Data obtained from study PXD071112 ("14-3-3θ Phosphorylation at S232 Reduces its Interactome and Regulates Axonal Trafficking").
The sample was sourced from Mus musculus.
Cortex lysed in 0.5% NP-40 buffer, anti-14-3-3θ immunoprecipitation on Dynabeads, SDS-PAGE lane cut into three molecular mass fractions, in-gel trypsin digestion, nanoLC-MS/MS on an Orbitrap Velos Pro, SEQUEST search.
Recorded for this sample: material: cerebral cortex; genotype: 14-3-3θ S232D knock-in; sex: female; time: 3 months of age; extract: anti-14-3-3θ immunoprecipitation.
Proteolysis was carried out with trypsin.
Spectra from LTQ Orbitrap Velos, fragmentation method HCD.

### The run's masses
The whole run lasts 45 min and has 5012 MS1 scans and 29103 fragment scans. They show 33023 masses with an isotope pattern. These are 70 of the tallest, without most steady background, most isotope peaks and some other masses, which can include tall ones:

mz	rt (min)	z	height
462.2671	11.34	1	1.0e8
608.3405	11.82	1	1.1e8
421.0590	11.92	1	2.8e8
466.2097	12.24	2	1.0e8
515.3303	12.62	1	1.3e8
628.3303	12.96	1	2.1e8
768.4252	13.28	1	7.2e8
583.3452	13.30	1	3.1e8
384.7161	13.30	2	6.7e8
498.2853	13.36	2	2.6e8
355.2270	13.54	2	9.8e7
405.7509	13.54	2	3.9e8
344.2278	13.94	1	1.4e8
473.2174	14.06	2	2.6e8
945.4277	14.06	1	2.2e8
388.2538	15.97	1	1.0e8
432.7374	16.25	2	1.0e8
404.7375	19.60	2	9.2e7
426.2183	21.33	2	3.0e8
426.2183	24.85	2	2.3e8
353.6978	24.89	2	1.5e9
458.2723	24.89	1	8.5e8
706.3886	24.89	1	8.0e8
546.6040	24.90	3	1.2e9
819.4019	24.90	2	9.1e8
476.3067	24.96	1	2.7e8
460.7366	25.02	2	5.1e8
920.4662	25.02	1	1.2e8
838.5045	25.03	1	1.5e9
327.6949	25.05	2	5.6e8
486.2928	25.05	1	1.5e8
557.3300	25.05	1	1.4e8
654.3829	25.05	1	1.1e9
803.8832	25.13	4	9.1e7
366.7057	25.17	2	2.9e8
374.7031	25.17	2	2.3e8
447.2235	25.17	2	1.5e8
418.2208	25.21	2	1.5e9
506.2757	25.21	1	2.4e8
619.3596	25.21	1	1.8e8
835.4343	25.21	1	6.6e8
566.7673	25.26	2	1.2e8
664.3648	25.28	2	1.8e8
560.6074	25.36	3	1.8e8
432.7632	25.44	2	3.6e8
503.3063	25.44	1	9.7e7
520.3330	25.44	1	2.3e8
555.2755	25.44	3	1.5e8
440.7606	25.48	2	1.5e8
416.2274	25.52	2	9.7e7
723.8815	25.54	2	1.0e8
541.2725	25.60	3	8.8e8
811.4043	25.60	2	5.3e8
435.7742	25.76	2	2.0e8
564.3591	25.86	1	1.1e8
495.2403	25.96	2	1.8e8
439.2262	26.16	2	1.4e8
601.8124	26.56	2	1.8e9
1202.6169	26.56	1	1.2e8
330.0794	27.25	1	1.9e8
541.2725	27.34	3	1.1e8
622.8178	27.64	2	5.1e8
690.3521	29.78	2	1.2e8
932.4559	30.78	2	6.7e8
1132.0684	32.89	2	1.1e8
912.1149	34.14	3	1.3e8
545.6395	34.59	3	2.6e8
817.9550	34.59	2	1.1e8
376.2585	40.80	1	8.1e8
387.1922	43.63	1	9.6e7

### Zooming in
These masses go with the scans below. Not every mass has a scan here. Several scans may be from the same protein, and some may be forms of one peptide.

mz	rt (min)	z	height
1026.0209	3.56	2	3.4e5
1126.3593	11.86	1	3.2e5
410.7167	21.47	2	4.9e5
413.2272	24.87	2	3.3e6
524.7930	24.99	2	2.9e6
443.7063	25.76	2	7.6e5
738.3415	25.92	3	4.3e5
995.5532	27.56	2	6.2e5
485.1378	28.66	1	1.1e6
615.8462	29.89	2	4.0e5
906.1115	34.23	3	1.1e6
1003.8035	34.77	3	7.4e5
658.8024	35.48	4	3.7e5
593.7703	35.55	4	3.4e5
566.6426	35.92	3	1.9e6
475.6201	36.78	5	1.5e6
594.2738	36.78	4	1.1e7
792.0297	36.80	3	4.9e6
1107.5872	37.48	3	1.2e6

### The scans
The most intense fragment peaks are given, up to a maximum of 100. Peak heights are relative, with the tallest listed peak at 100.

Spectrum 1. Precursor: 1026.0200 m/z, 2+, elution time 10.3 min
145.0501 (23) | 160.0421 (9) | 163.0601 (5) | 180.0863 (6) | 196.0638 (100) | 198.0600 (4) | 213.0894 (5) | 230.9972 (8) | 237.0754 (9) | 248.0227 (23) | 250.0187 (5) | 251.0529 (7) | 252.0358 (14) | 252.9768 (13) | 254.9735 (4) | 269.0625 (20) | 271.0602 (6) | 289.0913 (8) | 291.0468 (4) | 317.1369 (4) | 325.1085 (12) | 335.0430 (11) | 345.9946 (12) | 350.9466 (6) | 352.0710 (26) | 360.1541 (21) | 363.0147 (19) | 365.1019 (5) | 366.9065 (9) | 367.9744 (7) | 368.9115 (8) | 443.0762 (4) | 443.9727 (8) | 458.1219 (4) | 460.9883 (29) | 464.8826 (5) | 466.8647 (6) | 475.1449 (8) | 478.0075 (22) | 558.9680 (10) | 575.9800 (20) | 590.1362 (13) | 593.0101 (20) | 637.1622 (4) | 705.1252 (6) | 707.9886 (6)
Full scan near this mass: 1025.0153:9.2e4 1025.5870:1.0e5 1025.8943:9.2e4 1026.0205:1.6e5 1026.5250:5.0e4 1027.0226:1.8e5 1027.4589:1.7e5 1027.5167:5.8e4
Peak labels: no ion series assigned
Interpretation: unknown

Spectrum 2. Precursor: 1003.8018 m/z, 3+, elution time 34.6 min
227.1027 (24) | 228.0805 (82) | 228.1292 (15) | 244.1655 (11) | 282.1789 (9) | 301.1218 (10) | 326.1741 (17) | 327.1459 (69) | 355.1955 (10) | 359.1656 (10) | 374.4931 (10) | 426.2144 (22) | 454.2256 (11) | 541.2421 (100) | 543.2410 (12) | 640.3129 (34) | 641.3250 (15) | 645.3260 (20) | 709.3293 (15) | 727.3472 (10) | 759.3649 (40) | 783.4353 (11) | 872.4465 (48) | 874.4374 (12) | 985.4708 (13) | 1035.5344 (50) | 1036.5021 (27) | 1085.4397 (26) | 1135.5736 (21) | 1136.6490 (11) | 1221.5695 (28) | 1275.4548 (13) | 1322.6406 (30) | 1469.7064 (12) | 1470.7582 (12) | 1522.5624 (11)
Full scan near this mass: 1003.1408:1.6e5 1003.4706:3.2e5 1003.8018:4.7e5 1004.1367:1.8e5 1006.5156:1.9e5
Peak labels: no ion series assigned
Interpretation: no reliable match

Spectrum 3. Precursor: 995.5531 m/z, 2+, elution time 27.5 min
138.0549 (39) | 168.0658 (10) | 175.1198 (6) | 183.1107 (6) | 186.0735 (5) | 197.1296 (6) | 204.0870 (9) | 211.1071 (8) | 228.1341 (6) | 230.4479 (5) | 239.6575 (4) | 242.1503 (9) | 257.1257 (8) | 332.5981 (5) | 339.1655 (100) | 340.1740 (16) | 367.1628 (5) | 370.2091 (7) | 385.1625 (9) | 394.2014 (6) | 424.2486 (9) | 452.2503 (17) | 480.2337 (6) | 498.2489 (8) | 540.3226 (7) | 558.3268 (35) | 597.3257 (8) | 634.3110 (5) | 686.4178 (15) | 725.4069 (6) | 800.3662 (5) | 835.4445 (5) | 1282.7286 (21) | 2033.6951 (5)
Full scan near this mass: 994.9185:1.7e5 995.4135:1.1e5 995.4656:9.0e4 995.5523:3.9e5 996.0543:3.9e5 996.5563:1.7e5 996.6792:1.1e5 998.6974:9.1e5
Peak labels: no ion series assigned
Interpretation: no reliable match

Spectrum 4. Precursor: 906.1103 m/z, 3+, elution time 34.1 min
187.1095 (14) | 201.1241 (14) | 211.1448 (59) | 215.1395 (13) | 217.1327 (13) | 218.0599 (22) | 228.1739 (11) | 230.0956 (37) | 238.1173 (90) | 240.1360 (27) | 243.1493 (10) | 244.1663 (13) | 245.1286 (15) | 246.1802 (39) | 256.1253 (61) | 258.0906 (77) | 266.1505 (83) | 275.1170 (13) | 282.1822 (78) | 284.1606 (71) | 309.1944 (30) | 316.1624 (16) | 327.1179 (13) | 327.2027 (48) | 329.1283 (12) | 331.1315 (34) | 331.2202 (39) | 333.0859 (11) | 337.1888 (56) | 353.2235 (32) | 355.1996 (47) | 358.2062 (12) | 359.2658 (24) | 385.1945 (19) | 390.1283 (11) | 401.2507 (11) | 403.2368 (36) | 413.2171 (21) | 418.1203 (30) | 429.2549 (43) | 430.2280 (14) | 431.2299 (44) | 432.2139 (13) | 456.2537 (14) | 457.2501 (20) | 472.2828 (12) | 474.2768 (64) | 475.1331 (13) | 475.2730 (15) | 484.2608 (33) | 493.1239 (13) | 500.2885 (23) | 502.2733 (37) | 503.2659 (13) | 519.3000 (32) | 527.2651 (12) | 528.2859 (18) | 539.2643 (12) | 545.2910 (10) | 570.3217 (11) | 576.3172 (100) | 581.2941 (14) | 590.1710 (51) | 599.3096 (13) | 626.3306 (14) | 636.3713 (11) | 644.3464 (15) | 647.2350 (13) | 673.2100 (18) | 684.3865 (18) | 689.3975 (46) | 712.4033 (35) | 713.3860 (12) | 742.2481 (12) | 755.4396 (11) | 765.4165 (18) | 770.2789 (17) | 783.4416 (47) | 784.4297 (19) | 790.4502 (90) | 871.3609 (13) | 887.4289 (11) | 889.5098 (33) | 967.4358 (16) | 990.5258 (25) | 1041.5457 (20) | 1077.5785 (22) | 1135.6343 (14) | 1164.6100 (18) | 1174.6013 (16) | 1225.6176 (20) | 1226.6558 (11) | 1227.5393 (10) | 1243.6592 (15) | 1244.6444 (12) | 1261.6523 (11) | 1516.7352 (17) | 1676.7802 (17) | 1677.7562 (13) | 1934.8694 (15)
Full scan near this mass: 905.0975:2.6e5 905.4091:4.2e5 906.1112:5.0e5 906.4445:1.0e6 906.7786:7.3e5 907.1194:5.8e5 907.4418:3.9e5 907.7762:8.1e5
Peak labels: 246.18 (y2 +VK); 359.27 (y3 +L); 519.30 (y4 +C(cam)); 576.32 (y5 +G); 689.40 (y6 +L); 790.45 (y7 +T); 889.51 (y8 +V); 1077.58 (y10 +ST); 1164.61 (y11 +S); 1676.78 (y16); 967.44 (y18^2+ +PC(cam)); 256.13 (b3 +APS); 355.20 (b4 +V); 502.27 (b5 +F); 599.31 (b6 +P); 712.40 (b7 +L); 783.44 (b8 +A); 1243.66 (y12-H2O); 1244.64 (y12-NH3); 238.12 (b3-H2O); 337.19 (b4-H2O); 484.26 (b5-H2O); 765.42 (b8-H2O); 327.20 (a4); 755.44 (a8); 266.15 (int PSV-H2O); 282.18 (int PLA); 284.16 (int PSV); 329.13 (int APC(cam)); 418.12 (int PC(cam)C(cam)); 431.23 (int PSVF); 539.26 (int PLAPC(cam))
Interpretation: APSVFPLAPC(cam)C(cam)GD(-h2o)TPSSTVTLGC(cam)LVK
Posterior probability: 0.60
Not ruled out: APSVFPLAPC(cam)C(cam)GDT(-h2o)PSSTVTLGC(cam)LVK (0.15); APSVFPLAPC(cam)C(cam)GDTPS(-h2o)STVTLGC(cam)LVK (0.10)

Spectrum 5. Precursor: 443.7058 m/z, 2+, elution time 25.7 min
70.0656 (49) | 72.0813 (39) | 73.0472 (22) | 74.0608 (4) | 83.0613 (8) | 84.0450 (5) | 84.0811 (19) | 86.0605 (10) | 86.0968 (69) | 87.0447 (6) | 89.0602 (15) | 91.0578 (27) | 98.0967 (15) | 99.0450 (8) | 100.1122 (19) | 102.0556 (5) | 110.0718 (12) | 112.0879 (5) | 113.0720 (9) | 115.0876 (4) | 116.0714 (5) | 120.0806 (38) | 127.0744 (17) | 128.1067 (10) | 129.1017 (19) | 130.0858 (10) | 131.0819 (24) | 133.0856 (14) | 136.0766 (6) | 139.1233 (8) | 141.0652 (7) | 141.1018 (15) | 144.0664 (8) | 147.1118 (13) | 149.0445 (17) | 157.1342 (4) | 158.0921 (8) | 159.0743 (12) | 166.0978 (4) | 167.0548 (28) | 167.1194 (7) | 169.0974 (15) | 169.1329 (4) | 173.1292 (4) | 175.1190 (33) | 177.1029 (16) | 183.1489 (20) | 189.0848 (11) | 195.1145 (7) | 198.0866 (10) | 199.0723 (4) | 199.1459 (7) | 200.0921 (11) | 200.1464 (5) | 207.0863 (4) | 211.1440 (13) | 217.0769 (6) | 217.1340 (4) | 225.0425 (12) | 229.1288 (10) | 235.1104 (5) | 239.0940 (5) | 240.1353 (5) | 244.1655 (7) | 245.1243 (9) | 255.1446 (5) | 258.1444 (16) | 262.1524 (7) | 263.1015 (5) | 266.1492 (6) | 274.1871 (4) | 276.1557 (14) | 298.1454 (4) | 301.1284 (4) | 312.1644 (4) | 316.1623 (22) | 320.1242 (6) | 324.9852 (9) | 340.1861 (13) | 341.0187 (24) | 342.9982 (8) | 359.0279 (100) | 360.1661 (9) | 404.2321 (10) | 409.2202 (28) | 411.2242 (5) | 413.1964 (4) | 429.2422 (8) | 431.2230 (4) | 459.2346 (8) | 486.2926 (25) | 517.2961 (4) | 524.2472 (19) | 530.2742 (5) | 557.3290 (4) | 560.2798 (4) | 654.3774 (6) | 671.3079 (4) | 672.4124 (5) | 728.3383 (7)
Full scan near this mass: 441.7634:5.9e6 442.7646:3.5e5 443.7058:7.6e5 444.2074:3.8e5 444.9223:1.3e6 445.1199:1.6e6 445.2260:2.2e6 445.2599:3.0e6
Peak labels: 175.12 (y1 +R); 262.15 (y2 +S); 409.22 (y3 +F); 524.25 (y4 +D); 671.31 (y5 +F); 728.34 (y6 +G); 159.07 (b2 +AS); 158.09 (y1-NH3); 245.12 (y2-NH3); 141.07 (b2-H2O); 198.09 (b3-H2O); 131.08 (a2); 112.09 (Imm-R-NH3); 120.08 (Imm-F)
Interpretation: ASGFDFSR
Posterior probability: 0.95
From: Ig heavy chain V region X24 (P01809)

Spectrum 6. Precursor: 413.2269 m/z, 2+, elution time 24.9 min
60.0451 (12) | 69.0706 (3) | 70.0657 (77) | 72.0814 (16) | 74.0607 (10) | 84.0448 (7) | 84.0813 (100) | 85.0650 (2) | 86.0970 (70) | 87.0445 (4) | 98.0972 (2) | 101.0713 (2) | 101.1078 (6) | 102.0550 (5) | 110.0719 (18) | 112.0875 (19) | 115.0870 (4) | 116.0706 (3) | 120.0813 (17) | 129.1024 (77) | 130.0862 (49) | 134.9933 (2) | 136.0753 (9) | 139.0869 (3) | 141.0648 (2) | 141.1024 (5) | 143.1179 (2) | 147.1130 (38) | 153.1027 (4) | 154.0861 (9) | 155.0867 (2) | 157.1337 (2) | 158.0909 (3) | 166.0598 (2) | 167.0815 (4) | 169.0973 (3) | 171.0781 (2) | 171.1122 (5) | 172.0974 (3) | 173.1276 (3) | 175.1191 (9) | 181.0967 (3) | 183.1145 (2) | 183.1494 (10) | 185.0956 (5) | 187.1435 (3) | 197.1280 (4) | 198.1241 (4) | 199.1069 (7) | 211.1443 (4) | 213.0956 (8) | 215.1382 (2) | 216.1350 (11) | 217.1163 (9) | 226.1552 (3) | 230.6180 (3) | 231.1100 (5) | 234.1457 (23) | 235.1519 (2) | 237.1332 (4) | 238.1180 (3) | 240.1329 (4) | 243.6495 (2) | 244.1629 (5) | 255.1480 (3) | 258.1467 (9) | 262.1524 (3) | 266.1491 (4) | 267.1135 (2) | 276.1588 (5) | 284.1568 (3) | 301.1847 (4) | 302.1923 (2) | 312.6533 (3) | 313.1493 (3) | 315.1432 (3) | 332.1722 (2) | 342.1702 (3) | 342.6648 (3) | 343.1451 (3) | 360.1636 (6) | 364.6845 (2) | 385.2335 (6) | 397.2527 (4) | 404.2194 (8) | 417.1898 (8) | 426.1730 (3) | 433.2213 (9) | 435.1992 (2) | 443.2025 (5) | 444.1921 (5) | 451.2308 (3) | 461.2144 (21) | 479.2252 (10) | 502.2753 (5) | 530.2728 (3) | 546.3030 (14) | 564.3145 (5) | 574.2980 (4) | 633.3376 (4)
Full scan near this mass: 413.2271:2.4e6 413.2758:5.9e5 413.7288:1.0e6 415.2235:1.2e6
Peak labels: no ion series assigned
Interpretation: no peptide assigned

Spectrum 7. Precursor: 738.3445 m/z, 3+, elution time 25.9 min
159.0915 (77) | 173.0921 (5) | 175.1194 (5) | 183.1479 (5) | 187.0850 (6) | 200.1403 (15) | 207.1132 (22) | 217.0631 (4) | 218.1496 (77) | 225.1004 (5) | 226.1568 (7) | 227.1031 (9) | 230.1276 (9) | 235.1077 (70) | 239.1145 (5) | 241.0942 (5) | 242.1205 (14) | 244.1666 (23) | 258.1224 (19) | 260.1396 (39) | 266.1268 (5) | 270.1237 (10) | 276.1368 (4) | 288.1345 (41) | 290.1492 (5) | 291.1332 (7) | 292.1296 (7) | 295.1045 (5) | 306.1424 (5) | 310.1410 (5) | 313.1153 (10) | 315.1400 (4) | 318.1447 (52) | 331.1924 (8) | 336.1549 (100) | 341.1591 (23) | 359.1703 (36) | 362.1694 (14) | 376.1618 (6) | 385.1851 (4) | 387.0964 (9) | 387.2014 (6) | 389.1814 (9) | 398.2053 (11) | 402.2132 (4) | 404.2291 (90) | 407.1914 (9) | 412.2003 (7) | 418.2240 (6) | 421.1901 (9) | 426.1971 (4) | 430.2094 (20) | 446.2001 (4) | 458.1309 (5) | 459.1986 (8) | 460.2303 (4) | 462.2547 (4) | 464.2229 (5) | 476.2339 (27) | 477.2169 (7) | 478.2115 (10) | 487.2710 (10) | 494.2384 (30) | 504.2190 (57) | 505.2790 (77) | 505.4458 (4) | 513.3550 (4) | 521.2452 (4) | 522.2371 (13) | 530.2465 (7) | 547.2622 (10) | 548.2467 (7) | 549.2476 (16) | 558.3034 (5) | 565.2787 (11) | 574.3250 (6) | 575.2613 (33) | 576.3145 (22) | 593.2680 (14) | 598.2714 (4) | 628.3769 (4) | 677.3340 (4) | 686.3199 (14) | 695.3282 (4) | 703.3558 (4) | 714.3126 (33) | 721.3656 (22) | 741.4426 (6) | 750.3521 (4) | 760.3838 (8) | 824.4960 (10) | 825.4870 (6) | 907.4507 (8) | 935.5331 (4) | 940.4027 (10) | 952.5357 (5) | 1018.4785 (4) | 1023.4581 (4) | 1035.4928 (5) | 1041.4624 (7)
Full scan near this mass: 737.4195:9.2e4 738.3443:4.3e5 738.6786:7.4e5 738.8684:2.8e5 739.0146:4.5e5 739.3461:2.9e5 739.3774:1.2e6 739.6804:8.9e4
Peak labels: 244.17 (y2 +PK); 331.19 (y3 +S); 418.22 (y4 +S); 574.33 (y6 +GV); 703.36 (y7 +E); 760.38 (y8 +G); 907.45 (y9 +F); 1035.49 (y10 +Q); 750.35 (y14^2+); 217.06 (b2 +M(ox)S(-h2o)); 714.31 (b7); 940.40 (b9 +PE); 1041.46 (b10 +T); 1018.48 (y10-NH3); 1023.46 (b10-H2O)
Interpretation: M(ox)S(-h2o)ESAPLPETHQFGEGVSSPK
Posterior probability: 0.15
Not ruled out: M(ox)SES(-h2o)APLPETHQFGEGVSSPK (0.10); M(ox)SE(-h2o)SAPLPETHQFGEGVSSPK (0.05)
From: Neurosecretory protein VGF (Vgf, Q0VGU4), if the peptide is right

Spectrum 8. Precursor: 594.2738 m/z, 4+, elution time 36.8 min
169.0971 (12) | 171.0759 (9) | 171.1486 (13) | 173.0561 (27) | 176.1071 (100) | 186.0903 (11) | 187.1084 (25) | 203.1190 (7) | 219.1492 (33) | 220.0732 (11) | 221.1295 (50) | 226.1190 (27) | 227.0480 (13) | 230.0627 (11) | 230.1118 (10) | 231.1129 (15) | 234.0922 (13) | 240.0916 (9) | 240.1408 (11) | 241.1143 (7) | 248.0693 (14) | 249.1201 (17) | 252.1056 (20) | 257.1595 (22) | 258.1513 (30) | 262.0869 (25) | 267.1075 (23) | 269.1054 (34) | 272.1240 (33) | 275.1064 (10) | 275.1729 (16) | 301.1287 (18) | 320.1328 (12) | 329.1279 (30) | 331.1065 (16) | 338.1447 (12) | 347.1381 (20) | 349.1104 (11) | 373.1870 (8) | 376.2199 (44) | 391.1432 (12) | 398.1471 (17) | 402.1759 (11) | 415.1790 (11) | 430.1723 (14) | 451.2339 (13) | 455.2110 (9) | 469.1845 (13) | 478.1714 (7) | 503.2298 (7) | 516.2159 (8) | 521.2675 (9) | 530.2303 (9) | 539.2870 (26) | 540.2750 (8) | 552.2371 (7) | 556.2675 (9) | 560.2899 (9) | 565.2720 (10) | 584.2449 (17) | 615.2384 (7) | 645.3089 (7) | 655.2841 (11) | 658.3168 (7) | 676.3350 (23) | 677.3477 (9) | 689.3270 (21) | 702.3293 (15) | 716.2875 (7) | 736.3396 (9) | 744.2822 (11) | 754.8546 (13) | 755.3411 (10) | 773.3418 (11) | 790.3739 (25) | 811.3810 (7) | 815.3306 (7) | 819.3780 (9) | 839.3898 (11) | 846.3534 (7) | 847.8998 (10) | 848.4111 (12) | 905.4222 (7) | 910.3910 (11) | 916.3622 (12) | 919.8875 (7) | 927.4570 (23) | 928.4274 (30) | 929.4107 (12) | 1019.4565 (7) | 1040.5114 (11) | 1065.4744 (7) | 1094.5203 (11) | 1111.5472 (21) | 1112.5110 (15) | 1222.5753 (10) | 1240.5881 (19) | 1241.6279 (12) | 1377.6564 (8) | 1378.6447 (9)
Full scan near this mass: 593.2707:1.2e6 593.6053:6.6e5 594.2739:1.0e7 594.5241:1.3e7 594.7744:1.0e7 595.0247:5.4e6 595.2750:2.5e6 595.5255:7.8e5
Peak labels: 275.17 (y2 +QK); 376.22 (y3 +T); 539.29 (y4 +Y); 676.34 (y5 +H); 226.12 (y5^3+); 790.37 (y6 +N); 927.46 (y7 +H); 1040.51 (y8 +L); 1111.55 (y9 +A); 1240.59 (y10 +E); 1377.66 (y11 +H); 689.33 (y11^2+); 754.85 (y12^2+ +M); 847.90 (y14^2+ +SV); 173.06 (b2 +GD); 272.12 (b3 +V); 257.16 (y2-H2O); 521.27 (y4-H2O); 455.21 (y7-H2O^2+); 1094.52 (y9-NH3); 1222.58 (y10-H2O); 839.39 (y14-NH3^2+); 320.13 (int HEA-H2O); 329.13 (int C(cam)SV-H2O); 338.14 (int HEA); 347.14 (int C(cam)SV); 398.15 (int MHE); 402.18 (int HYT); 469.18 (int MHEA); 516.22 (int NHYT); 530.23 (int HYTQ)
Interpretation: GDVFTC(cam)SVMHEALHNHYTQK
Posterior probability: 0.99

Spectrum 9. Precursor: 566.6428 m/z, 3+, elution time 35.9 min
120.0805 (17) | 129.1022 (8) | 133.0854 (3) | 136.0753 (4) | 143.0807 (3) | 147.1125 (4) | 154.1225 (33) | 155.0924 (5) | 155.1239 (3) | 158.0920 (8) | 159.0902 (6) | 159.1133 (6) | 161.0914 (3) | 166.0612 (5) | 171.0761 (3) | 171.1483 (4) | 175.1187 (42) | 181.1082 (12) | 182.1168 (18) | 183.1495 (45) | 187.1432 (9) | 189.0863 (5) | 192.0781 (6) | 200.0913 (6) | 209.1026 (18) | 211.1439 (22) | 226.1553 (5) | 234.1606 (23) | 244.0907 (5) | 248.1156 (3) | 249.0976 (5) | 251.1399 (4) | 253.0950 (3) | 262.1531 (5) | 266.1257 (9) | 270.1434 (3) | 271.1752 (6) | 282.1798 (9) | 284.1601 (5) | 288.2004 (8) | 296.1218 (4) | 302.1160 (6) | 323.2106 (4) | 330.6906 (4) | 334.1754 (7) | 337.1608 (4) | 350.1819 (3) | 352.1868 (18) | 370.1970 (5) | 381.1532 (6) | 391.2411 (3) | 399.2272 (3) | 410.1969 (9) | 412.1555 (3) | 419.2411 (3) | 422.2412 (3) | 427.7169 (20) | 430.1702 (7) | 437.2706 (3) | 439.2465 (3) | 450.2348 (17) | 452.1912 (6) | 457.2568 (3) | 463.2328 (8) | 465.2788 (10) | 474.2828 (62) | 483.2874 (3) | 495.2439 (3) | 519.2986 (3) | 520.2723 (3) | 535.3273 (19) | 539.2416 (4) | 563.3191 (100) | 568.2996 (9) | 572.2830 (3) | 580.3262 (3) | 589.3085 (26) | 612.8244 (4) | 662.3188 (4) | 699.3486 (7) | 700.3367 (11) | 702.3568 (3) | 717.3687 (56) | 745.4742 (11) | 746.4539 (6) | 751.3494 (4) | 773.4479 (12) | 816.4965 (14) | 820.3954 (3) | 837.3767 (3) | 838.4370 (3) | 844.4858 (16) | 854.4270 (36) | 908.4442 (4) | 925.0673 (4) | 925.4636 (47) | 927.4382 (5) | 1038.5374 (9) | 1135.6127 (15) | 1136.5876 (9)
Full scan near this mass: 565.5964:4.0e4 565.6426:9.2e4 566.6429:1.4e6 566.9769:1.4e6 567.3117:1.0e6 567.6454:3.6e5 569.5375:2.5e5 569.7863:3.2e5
Peak labels: no ion series assigned
Interpretation: unknown

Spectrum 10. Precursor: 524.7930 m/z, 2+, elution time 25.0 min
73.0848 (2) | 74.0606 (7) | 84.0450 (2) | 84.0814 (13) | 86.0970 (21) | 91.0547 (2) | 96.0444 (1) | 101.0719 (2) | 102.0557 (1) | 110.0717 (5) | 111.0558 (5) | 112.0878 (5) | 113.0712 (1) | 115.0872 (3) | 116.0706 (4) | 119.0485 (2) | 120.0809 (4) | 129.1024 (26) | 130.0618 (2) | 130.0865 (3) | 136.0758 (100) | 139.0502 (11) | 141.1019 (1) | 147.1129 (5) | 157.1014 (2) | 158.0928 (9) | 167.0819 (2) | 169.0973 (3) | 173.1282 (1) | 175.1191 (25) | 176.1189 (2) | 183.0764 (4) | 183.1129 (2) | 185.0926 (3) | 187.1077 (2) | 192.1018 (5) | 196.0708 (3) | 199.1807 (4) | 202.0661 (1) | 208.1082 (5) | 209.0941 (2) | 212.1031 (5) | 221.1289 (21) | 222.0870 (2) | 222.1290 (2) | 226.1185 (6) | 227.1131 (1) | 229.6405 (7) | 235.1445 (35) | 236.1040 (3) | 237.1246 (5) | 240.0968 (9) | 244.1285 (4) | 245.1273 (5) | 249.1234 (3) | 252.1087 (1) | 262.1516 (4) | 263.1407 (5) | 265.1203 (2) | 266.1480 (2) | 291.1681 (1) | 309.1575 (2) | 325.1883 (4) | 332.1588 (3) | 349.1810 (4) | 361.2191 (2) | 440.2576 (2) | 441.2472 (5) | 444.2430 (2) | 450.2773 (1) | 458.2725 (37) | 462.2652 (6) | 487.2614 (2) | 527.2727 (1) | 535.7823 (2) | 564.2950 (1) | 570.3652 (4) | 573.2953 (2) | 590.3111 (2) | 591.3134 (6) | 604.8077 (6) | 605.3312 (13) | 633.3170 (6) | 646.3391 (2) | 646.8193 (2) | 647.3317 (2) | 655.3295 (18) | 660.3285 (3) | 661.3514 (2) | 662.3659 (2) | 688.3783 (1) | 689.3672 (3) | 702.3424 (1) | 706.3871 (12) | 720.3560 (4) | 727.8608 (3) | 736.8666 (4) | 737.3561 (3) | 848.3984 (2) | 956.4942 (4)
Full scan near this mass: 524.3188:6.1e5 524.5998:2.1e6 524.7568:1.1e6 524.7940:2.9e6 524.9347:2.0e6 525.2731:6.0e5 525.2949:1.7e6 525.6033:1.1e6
Peak labels: 175.12 (y1 +R); 262.15 (y2 +S); 361.22 (y3 +V); 462.27 (y4 +T); 84.05 (b1 +(+26)-G); 183.11 (b2 +V); 158.09 (y1-NH3); 245.13 (y2-NH3); 573.30 (y5-NH3); 441.25 (b4-H2O); 74.06 (Imm-T); 86.10 (Imm-L/I); 101.07 (Imm-Q); 112.09 (Imm-R-NH3); 136.08 (Imm-Y)
Interpretation: (+26)-GVLYQTVSR
Posterior probability: 0.60
From: Collagen alpha-1(VI) chain (Col6a1, Q04857), if the peptide is right

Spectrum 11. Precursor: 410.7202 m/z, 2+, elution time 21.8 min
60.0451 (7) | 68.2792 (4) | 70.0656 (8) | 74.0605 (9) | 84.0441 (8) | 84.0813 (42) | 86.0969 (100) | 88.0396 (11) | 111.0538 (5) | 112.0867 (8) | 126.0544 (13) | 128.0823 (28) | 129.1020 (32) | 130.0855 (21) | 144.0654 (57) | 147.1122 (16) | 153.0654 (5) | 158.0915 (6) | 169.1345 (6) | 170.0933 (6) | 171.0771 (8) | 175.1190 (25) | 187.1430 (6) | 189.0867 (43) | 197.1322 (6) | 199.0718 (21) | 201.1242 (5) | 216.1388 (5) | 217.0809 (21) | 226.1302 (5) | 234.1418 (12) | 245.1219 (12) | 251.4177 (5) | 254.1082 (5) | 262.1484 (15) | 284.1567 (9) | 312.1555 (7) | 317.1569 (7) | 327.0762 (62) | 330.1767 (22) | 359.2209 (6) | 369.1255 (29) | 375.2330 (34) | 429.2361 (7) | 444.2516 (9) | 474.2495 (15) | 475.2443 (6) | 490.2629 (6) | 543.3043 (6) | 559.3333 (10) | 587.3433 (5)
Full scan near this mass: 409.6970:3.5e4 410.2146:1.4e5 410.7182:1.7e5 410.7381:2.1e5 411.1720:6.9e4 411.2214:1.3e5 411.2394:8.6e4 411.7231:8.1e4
Peak labels: 175.12 (y1 +R); 262.15 (y2 +S); 84.04 (b1 +(+26)-G); 197.13 (b2 +L); 284.16 (b3 +S); 158.09 (y1-NH3); 245.12 (y2-NH3); 169.13 (a2); 60.05 (Imm-S); 84.08 (Imm-K-NH3); 86.10 (Imm-L/I); 112.09 (Imm-R-NH3)
Interpretation: (+26)-GLSKM(ox)SR
Posterior probability: 0.30
From: Centrosomal protein of 170 kDa (Cep170, Q6A065), if the peptide is right

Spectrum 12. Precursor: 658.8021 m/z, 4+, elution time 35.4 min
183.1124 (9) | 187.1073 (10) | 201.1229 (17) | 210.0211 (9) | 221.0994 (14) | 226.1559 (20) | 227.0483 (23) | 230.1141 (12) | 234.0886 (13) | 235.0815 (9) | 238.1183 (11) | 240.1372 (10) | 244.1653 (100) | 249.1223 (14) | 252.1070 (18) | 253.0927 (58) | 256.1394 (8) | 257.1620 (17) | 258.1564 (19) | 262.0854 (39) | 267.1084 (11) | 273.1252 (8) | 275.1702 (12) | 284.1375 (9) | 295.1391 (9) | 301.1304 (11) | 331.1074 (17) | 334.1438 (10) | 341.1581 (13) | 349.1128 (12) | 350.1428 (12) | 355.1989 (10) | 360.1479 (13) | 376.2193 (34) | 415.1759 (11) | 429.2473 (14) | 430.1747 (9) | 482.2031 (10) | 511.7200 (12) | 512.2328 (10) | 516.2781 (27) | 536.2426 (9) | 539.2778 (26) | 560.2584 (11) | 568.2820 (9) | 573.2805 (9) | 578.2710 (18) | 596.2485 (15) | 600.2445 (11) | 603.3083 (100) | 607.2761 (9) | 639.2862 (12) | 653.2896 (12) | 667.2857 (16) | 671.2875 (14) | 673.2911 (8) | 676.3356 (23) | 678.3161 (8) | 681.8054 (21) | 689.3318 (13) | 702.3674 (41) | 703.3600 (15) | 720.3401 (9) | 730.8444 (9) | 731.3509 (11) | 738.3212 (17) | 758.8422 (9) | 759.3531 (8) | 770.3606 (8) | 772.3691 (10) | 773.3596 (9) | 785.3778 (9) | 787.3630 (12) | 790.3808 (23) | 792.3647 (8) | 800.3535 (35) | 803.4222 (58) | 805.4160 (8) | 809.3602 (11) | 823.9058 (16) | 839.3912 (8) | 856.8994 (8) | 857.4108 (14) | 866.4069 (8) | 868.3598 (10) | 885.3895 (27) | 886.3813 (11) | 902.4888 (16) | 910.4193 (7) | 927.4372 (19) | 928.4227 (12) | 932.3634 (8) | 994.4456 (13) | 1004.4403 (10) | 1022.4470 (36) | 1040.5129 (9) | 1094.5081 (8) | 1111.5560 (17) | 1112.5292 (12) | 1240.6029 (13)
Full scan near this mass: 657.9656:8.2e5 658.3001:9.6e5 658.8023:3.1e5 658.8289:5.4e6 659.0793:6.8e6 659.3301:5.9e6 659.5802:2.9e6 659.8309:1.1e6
Peak labels: 275.17 (y2 +QK); 376.22 (y3 +T); 539.28 (y4 +Y); 676.34 (y5 +H); 790.38 (y6 +N); 927.44 (y7 +H); 1040.51 (y8 +L); 1111.56 (y9 +A); 1240.60 (y10 +E); 689.33 (y11^2+ +H); 653.29 (y16^3+); 773.36 (y19^3+ +NVF); 792.36 (y20^3+ +G); 257.16 (y2-H2O); 772.37 (y6-H2O); 910.42 (y7-NH3); 230.11 (a2)
Interpretation: QEGNVFSC(cam)SVM(ox)HEALHNHYTQK
Posterior probability: 0.90
From: Anti-lox-1 15C4 heavy chain (A0A097PUG1)

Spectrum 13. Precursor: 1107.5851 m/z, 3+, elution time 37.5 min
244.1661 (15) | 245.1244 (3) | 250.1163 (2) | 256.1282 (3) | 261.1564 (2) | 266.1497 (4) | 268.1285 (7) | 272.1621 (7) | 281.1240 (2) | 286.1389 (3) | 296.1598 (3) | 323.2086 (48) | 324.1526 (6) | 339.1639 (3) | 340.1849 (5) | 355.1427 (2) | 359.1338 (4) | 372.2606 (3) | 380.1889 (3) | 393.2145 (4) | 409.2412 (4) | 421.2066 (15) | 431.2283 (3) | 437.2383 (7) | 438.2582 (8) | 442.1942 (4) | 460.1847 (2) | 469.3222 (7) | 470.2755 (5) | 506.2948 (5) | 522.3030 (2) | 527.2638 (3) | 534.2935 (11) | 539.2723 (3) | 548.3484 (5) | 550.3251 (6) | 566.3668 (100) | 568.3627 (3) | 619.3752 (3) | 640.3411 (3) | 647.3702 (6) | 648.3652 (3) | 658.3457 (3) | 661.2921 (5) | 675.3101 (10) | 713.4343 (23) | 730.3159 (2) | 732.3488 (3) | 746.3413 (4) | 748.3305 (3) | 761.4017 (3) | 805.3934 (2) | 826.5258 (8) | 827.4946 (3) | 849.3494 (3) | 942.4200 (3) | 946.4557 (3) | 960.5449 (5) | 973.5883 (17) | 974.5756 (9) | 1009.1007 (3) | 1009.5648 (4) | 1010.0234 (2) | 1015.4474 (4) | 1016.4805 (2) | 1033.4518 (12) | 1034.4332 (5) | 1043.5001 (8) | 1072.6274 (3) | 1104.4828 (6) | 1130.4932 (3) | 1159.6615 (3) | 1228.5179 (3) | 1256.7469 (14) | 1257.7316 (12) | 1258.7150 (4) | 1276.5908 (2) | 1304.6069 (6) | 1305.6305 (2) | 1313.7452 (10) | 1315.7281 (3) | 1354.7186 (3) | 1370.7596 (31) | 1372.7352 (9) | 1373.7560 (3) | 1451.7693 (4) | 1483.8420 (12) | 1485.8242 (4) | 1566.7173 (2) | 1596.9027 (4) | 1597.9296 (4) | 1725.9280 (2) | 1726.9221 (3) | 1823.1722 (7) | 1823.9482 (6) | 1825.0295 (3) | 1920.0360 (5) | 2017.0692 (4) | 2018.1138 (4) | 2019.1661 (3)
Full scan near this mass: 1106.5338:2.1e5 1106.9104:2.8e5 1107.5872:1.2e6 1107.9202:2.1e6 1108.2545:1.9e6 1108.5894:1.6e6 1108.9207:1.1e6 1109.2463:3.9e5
Peak labels: 244.17 (y2 +PK); 372.26 (y3 +K); 469.32 (y4 +P); 566.37 (y5 +P); 713.43 (y6 +F); 826.53 (y7 +I); 973.59 (y8 +F); 1256.75 (y11 +PSV); 1313.75 (y12 +G); 1370.76 (y13 +G); 1483.84 (y14 +L); 960.54 (y18^2+); 272.16 (b3 +TVA); 946.46 (b9); 1043.50 (b10 +P); 1304.61 (b12 +TC(cam)); 539.27 (b6-H2O); 256.13 (int APS); 268.13 (int PST-H2O); 286.14 (int PST); 323.21 (int PPK); 340.18 (int PEL); 355.14 (int C(cam)PP); 421.21 (int PPPE); 431.23 (int PSVF); 437.24 (int PPEL); 460.18 (int PSTC(pam)); 470.28 (int FPPK); 534.29 (int PPPEL); 550.33 (int PPELL); 675.31 (int PSTC(pam)SK)
Interpretation: TVAPSTC(pam)SKPTC(cam)PPPELLGGPSVFIFPPKPK
Posterior probability: 0.65

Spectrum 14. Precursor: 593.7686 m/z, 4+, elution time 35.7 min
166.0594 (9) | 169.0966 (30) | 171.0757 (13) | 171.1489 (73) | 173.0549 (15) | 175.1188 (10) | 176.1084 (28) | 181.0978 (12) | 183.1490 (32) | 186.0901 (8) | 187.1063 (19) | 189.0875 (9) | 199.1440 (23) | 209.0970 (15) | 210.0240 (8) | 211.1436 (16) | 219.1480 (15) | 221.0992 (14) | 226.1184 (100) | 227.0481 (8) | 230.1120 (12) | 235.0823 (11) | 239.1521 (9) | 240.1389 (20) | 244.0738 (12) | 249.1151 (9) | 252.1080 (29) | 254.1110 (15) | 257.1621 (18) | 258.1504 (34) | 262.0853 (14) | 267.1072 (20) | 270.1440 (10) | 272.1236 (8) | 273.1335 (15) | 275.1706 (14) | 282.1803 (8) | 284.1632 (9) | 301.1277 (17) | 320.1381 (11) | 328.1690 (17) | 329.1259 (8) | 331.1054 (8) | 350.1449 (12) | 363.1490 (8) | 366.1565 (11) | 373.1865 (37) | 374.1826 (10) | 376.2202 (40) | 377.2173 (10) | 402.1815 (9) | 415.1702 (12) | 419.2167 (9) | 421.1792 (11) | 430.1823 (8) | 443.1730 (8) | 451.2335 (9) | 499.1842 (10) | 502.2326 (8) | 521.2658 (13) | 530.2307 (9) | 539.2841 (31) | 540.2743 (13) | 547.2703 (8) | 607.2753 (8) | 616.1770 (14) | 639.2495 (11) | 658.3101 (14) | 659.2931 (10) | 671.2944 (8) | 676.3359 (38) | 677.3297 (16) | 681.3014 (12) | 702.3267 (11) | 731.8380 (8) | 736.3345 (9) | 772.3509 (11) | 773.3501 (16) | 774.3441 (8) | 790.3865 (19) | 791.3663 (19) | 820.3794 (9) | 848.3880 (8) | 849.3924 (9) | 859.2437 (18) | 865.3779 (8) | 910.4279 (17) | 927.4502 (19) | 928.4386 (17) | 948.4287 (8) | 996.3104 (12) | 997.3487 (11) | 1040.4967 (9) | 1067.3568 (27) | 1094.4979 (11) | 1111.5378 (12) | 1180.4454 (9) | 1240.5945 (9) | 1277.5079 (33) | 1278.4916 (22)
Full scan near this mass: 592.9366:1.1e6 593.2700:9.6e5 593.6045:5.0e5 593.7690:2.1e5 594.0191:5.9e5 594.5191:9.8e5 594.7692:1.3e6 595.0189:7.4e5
Peak labels: 275.17 (y2 +QK); 376.22 (y3 +T); 539.28 (y4 +Y); 270.14 (y4^2+); 676.34 (y5 +H); 226.12 (y5^3+); 790.39 (y6 +N); 927.45 (y7 +H); 1240.59 (y10 +EAL); 772.35 (y19^3+); 173.05 (b2 +GD); 272.12 (b3 +V); 257.16 (y2-H2O); 521.27 (y4-H2O); 773.35 (y6-NH3); 910.43 (y7-NH3); 547.27 (y9-H2O^2+); 254.11 (b3-H2O); 502.23 (b5-H2O); 329.13 (int C(cam)S(-h2o)V); 331.11 (int TC(cam)S(-h2o)); 415.17 (int NHY)
Interpretation: GDVFTC(cam)S(-h2o)VM(ox)HEALHNHYTQK
Posterior probability: 0.35
Not ruled out: GDVFT(-h2o)C(cam)SVM(ox)HEALHNHYTQK (0.30); GD(-h2o)VFTC(cam)SVM(ox)HEALHNHYTQK (0.10); GDVFTC(cam)SVM(ox)HE(-h2o)ALHNHYTQK (0.10)

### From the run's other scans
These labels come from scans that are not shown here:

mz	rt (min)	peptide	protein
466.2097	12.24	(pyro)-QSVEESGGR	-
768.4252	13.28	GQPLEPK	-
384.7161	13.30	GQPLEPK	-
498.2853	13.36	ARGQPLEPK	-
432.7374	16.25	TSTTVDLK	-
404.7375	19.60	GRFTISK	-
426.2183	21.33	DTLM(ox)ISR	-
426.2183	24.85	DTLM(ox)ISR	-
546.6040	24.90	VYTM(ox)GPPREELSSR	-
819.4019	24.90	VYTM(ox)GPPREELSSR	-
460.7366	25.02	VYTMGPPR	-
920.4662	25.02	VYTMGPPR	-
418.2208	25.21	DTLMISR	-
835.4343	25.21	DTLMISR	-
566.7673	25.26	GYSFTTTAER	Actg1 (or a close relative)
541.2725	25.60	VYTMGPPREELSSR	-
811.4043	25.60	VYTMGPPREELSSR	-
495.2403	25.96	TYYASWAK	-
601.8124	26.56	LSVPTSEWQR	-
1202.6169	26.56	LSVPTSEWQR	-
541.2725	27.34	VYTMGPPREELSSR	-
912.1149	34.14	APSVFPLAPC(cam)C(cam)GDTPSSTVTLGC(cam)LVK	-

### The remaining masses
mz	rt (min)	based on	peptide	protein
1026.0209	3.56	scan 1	unlabelled	-
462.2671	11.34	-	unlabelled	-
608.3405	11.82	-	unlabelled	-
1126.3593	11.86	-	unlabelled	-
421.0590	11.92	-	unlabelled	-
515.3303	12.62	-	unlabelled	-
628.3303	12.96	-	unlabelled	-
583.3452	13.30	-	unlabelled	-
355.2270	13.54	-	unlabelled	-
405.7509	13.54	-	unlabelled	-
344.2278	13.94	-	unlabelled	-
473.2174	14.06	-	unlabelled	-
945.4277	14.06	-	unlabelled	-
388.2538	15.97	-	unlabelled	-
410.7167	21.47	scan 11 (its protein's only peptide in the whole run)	(+26)-GLSKM(ox)SR (only a guess)	Cep170, if the peptide is right (rests on one peptide)
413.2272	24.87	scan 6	unlabelled	-
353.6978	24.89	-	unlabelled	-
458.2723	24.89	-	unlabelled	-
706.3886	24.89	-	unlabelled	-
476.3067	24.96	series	probably a PEG-type polymer or detergent, one of a series with steps of C2H4O	-
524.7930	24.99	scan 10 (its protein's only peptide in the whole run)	(+26)-GVLYQTVSR (uncertain)	Col6a1, if the peptide is right (rests on one peptide)
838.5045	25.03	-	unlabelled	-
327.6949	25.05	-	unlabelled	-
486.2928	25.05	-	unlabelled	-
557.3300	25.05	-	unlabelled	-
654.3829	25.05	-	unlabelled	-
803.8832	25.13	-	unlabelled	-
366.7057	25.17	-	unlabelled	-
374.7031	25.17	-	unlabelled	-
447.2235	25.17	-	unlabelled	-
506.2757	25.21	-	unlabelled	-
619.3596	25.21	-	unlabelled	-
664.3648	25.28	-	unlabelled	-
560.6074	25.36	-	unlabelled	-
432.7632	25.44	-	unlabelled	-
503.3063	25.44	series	probably a PEG-type polymer or detergent, one of a series with steps of C2H4O	-
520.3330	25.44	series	probably a PEG-type polymer or detergent, one of a series with steps of C2H4O	-
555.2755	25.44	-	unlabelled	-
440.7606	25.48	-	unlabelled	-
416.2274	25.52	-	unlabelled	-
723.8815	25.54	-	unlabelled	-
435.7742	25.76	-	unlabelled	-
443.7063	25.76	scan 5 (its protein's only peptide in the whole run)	ASGFDFSR	Ig heavy chain V region X24 (P01809) (rests on one peptide)
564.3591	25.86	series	probably a PEG-type polymer or detergent, one of a series with steps of C2H4O	-
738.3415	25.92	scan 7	M(ox)S(-h2o)ESAPLPETHQFGEGVSSPK (only a guess)	Vgf, if the peptide is right
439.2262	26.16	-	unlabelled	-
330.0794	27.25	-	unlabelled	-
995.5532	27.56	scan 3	unlabelled	-
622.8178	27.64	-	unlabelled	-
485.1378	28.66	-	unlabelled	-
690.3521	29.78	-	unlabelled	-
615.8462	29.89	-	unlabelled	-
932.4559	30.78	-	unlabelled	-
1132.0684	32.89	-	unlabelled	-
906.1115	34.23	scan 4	APSVFPLAPC(cam)C(cam)GD(-h2o)TPSSTVTLGC(cam)LVK (uncertain)	-
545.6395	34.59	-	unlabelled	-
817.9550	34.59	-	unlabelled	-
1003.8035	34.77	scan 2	unlabelled	-
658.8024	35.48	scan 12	QEGNVFSC(cam)SVM(ox)HEALHNHYTQK	Anti-lox-1 15C4 heavy chain (A0A097PUG1)
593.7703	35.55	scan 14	GDVFTC(cam)S(-h2o)VM(ox)HEALHNHYTQK (site uncertain)	-
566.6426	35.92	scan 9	unlabelled	-
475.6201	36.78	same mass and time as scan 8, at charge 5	GDVFTC(cam)SVMHEALHNHYTQK	-
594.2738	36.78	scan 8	GDVFTC(cam)SVMHEALHNHYTQK	-
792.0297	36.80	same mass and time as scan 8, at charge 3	GDVFTC(cam)SVMHEALHNHYTQK	-
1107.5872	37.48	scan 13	TVAPSTC(pam)SKPTC(cam)PPPELLGGPSVFIFPPKPK (uncertain)	-
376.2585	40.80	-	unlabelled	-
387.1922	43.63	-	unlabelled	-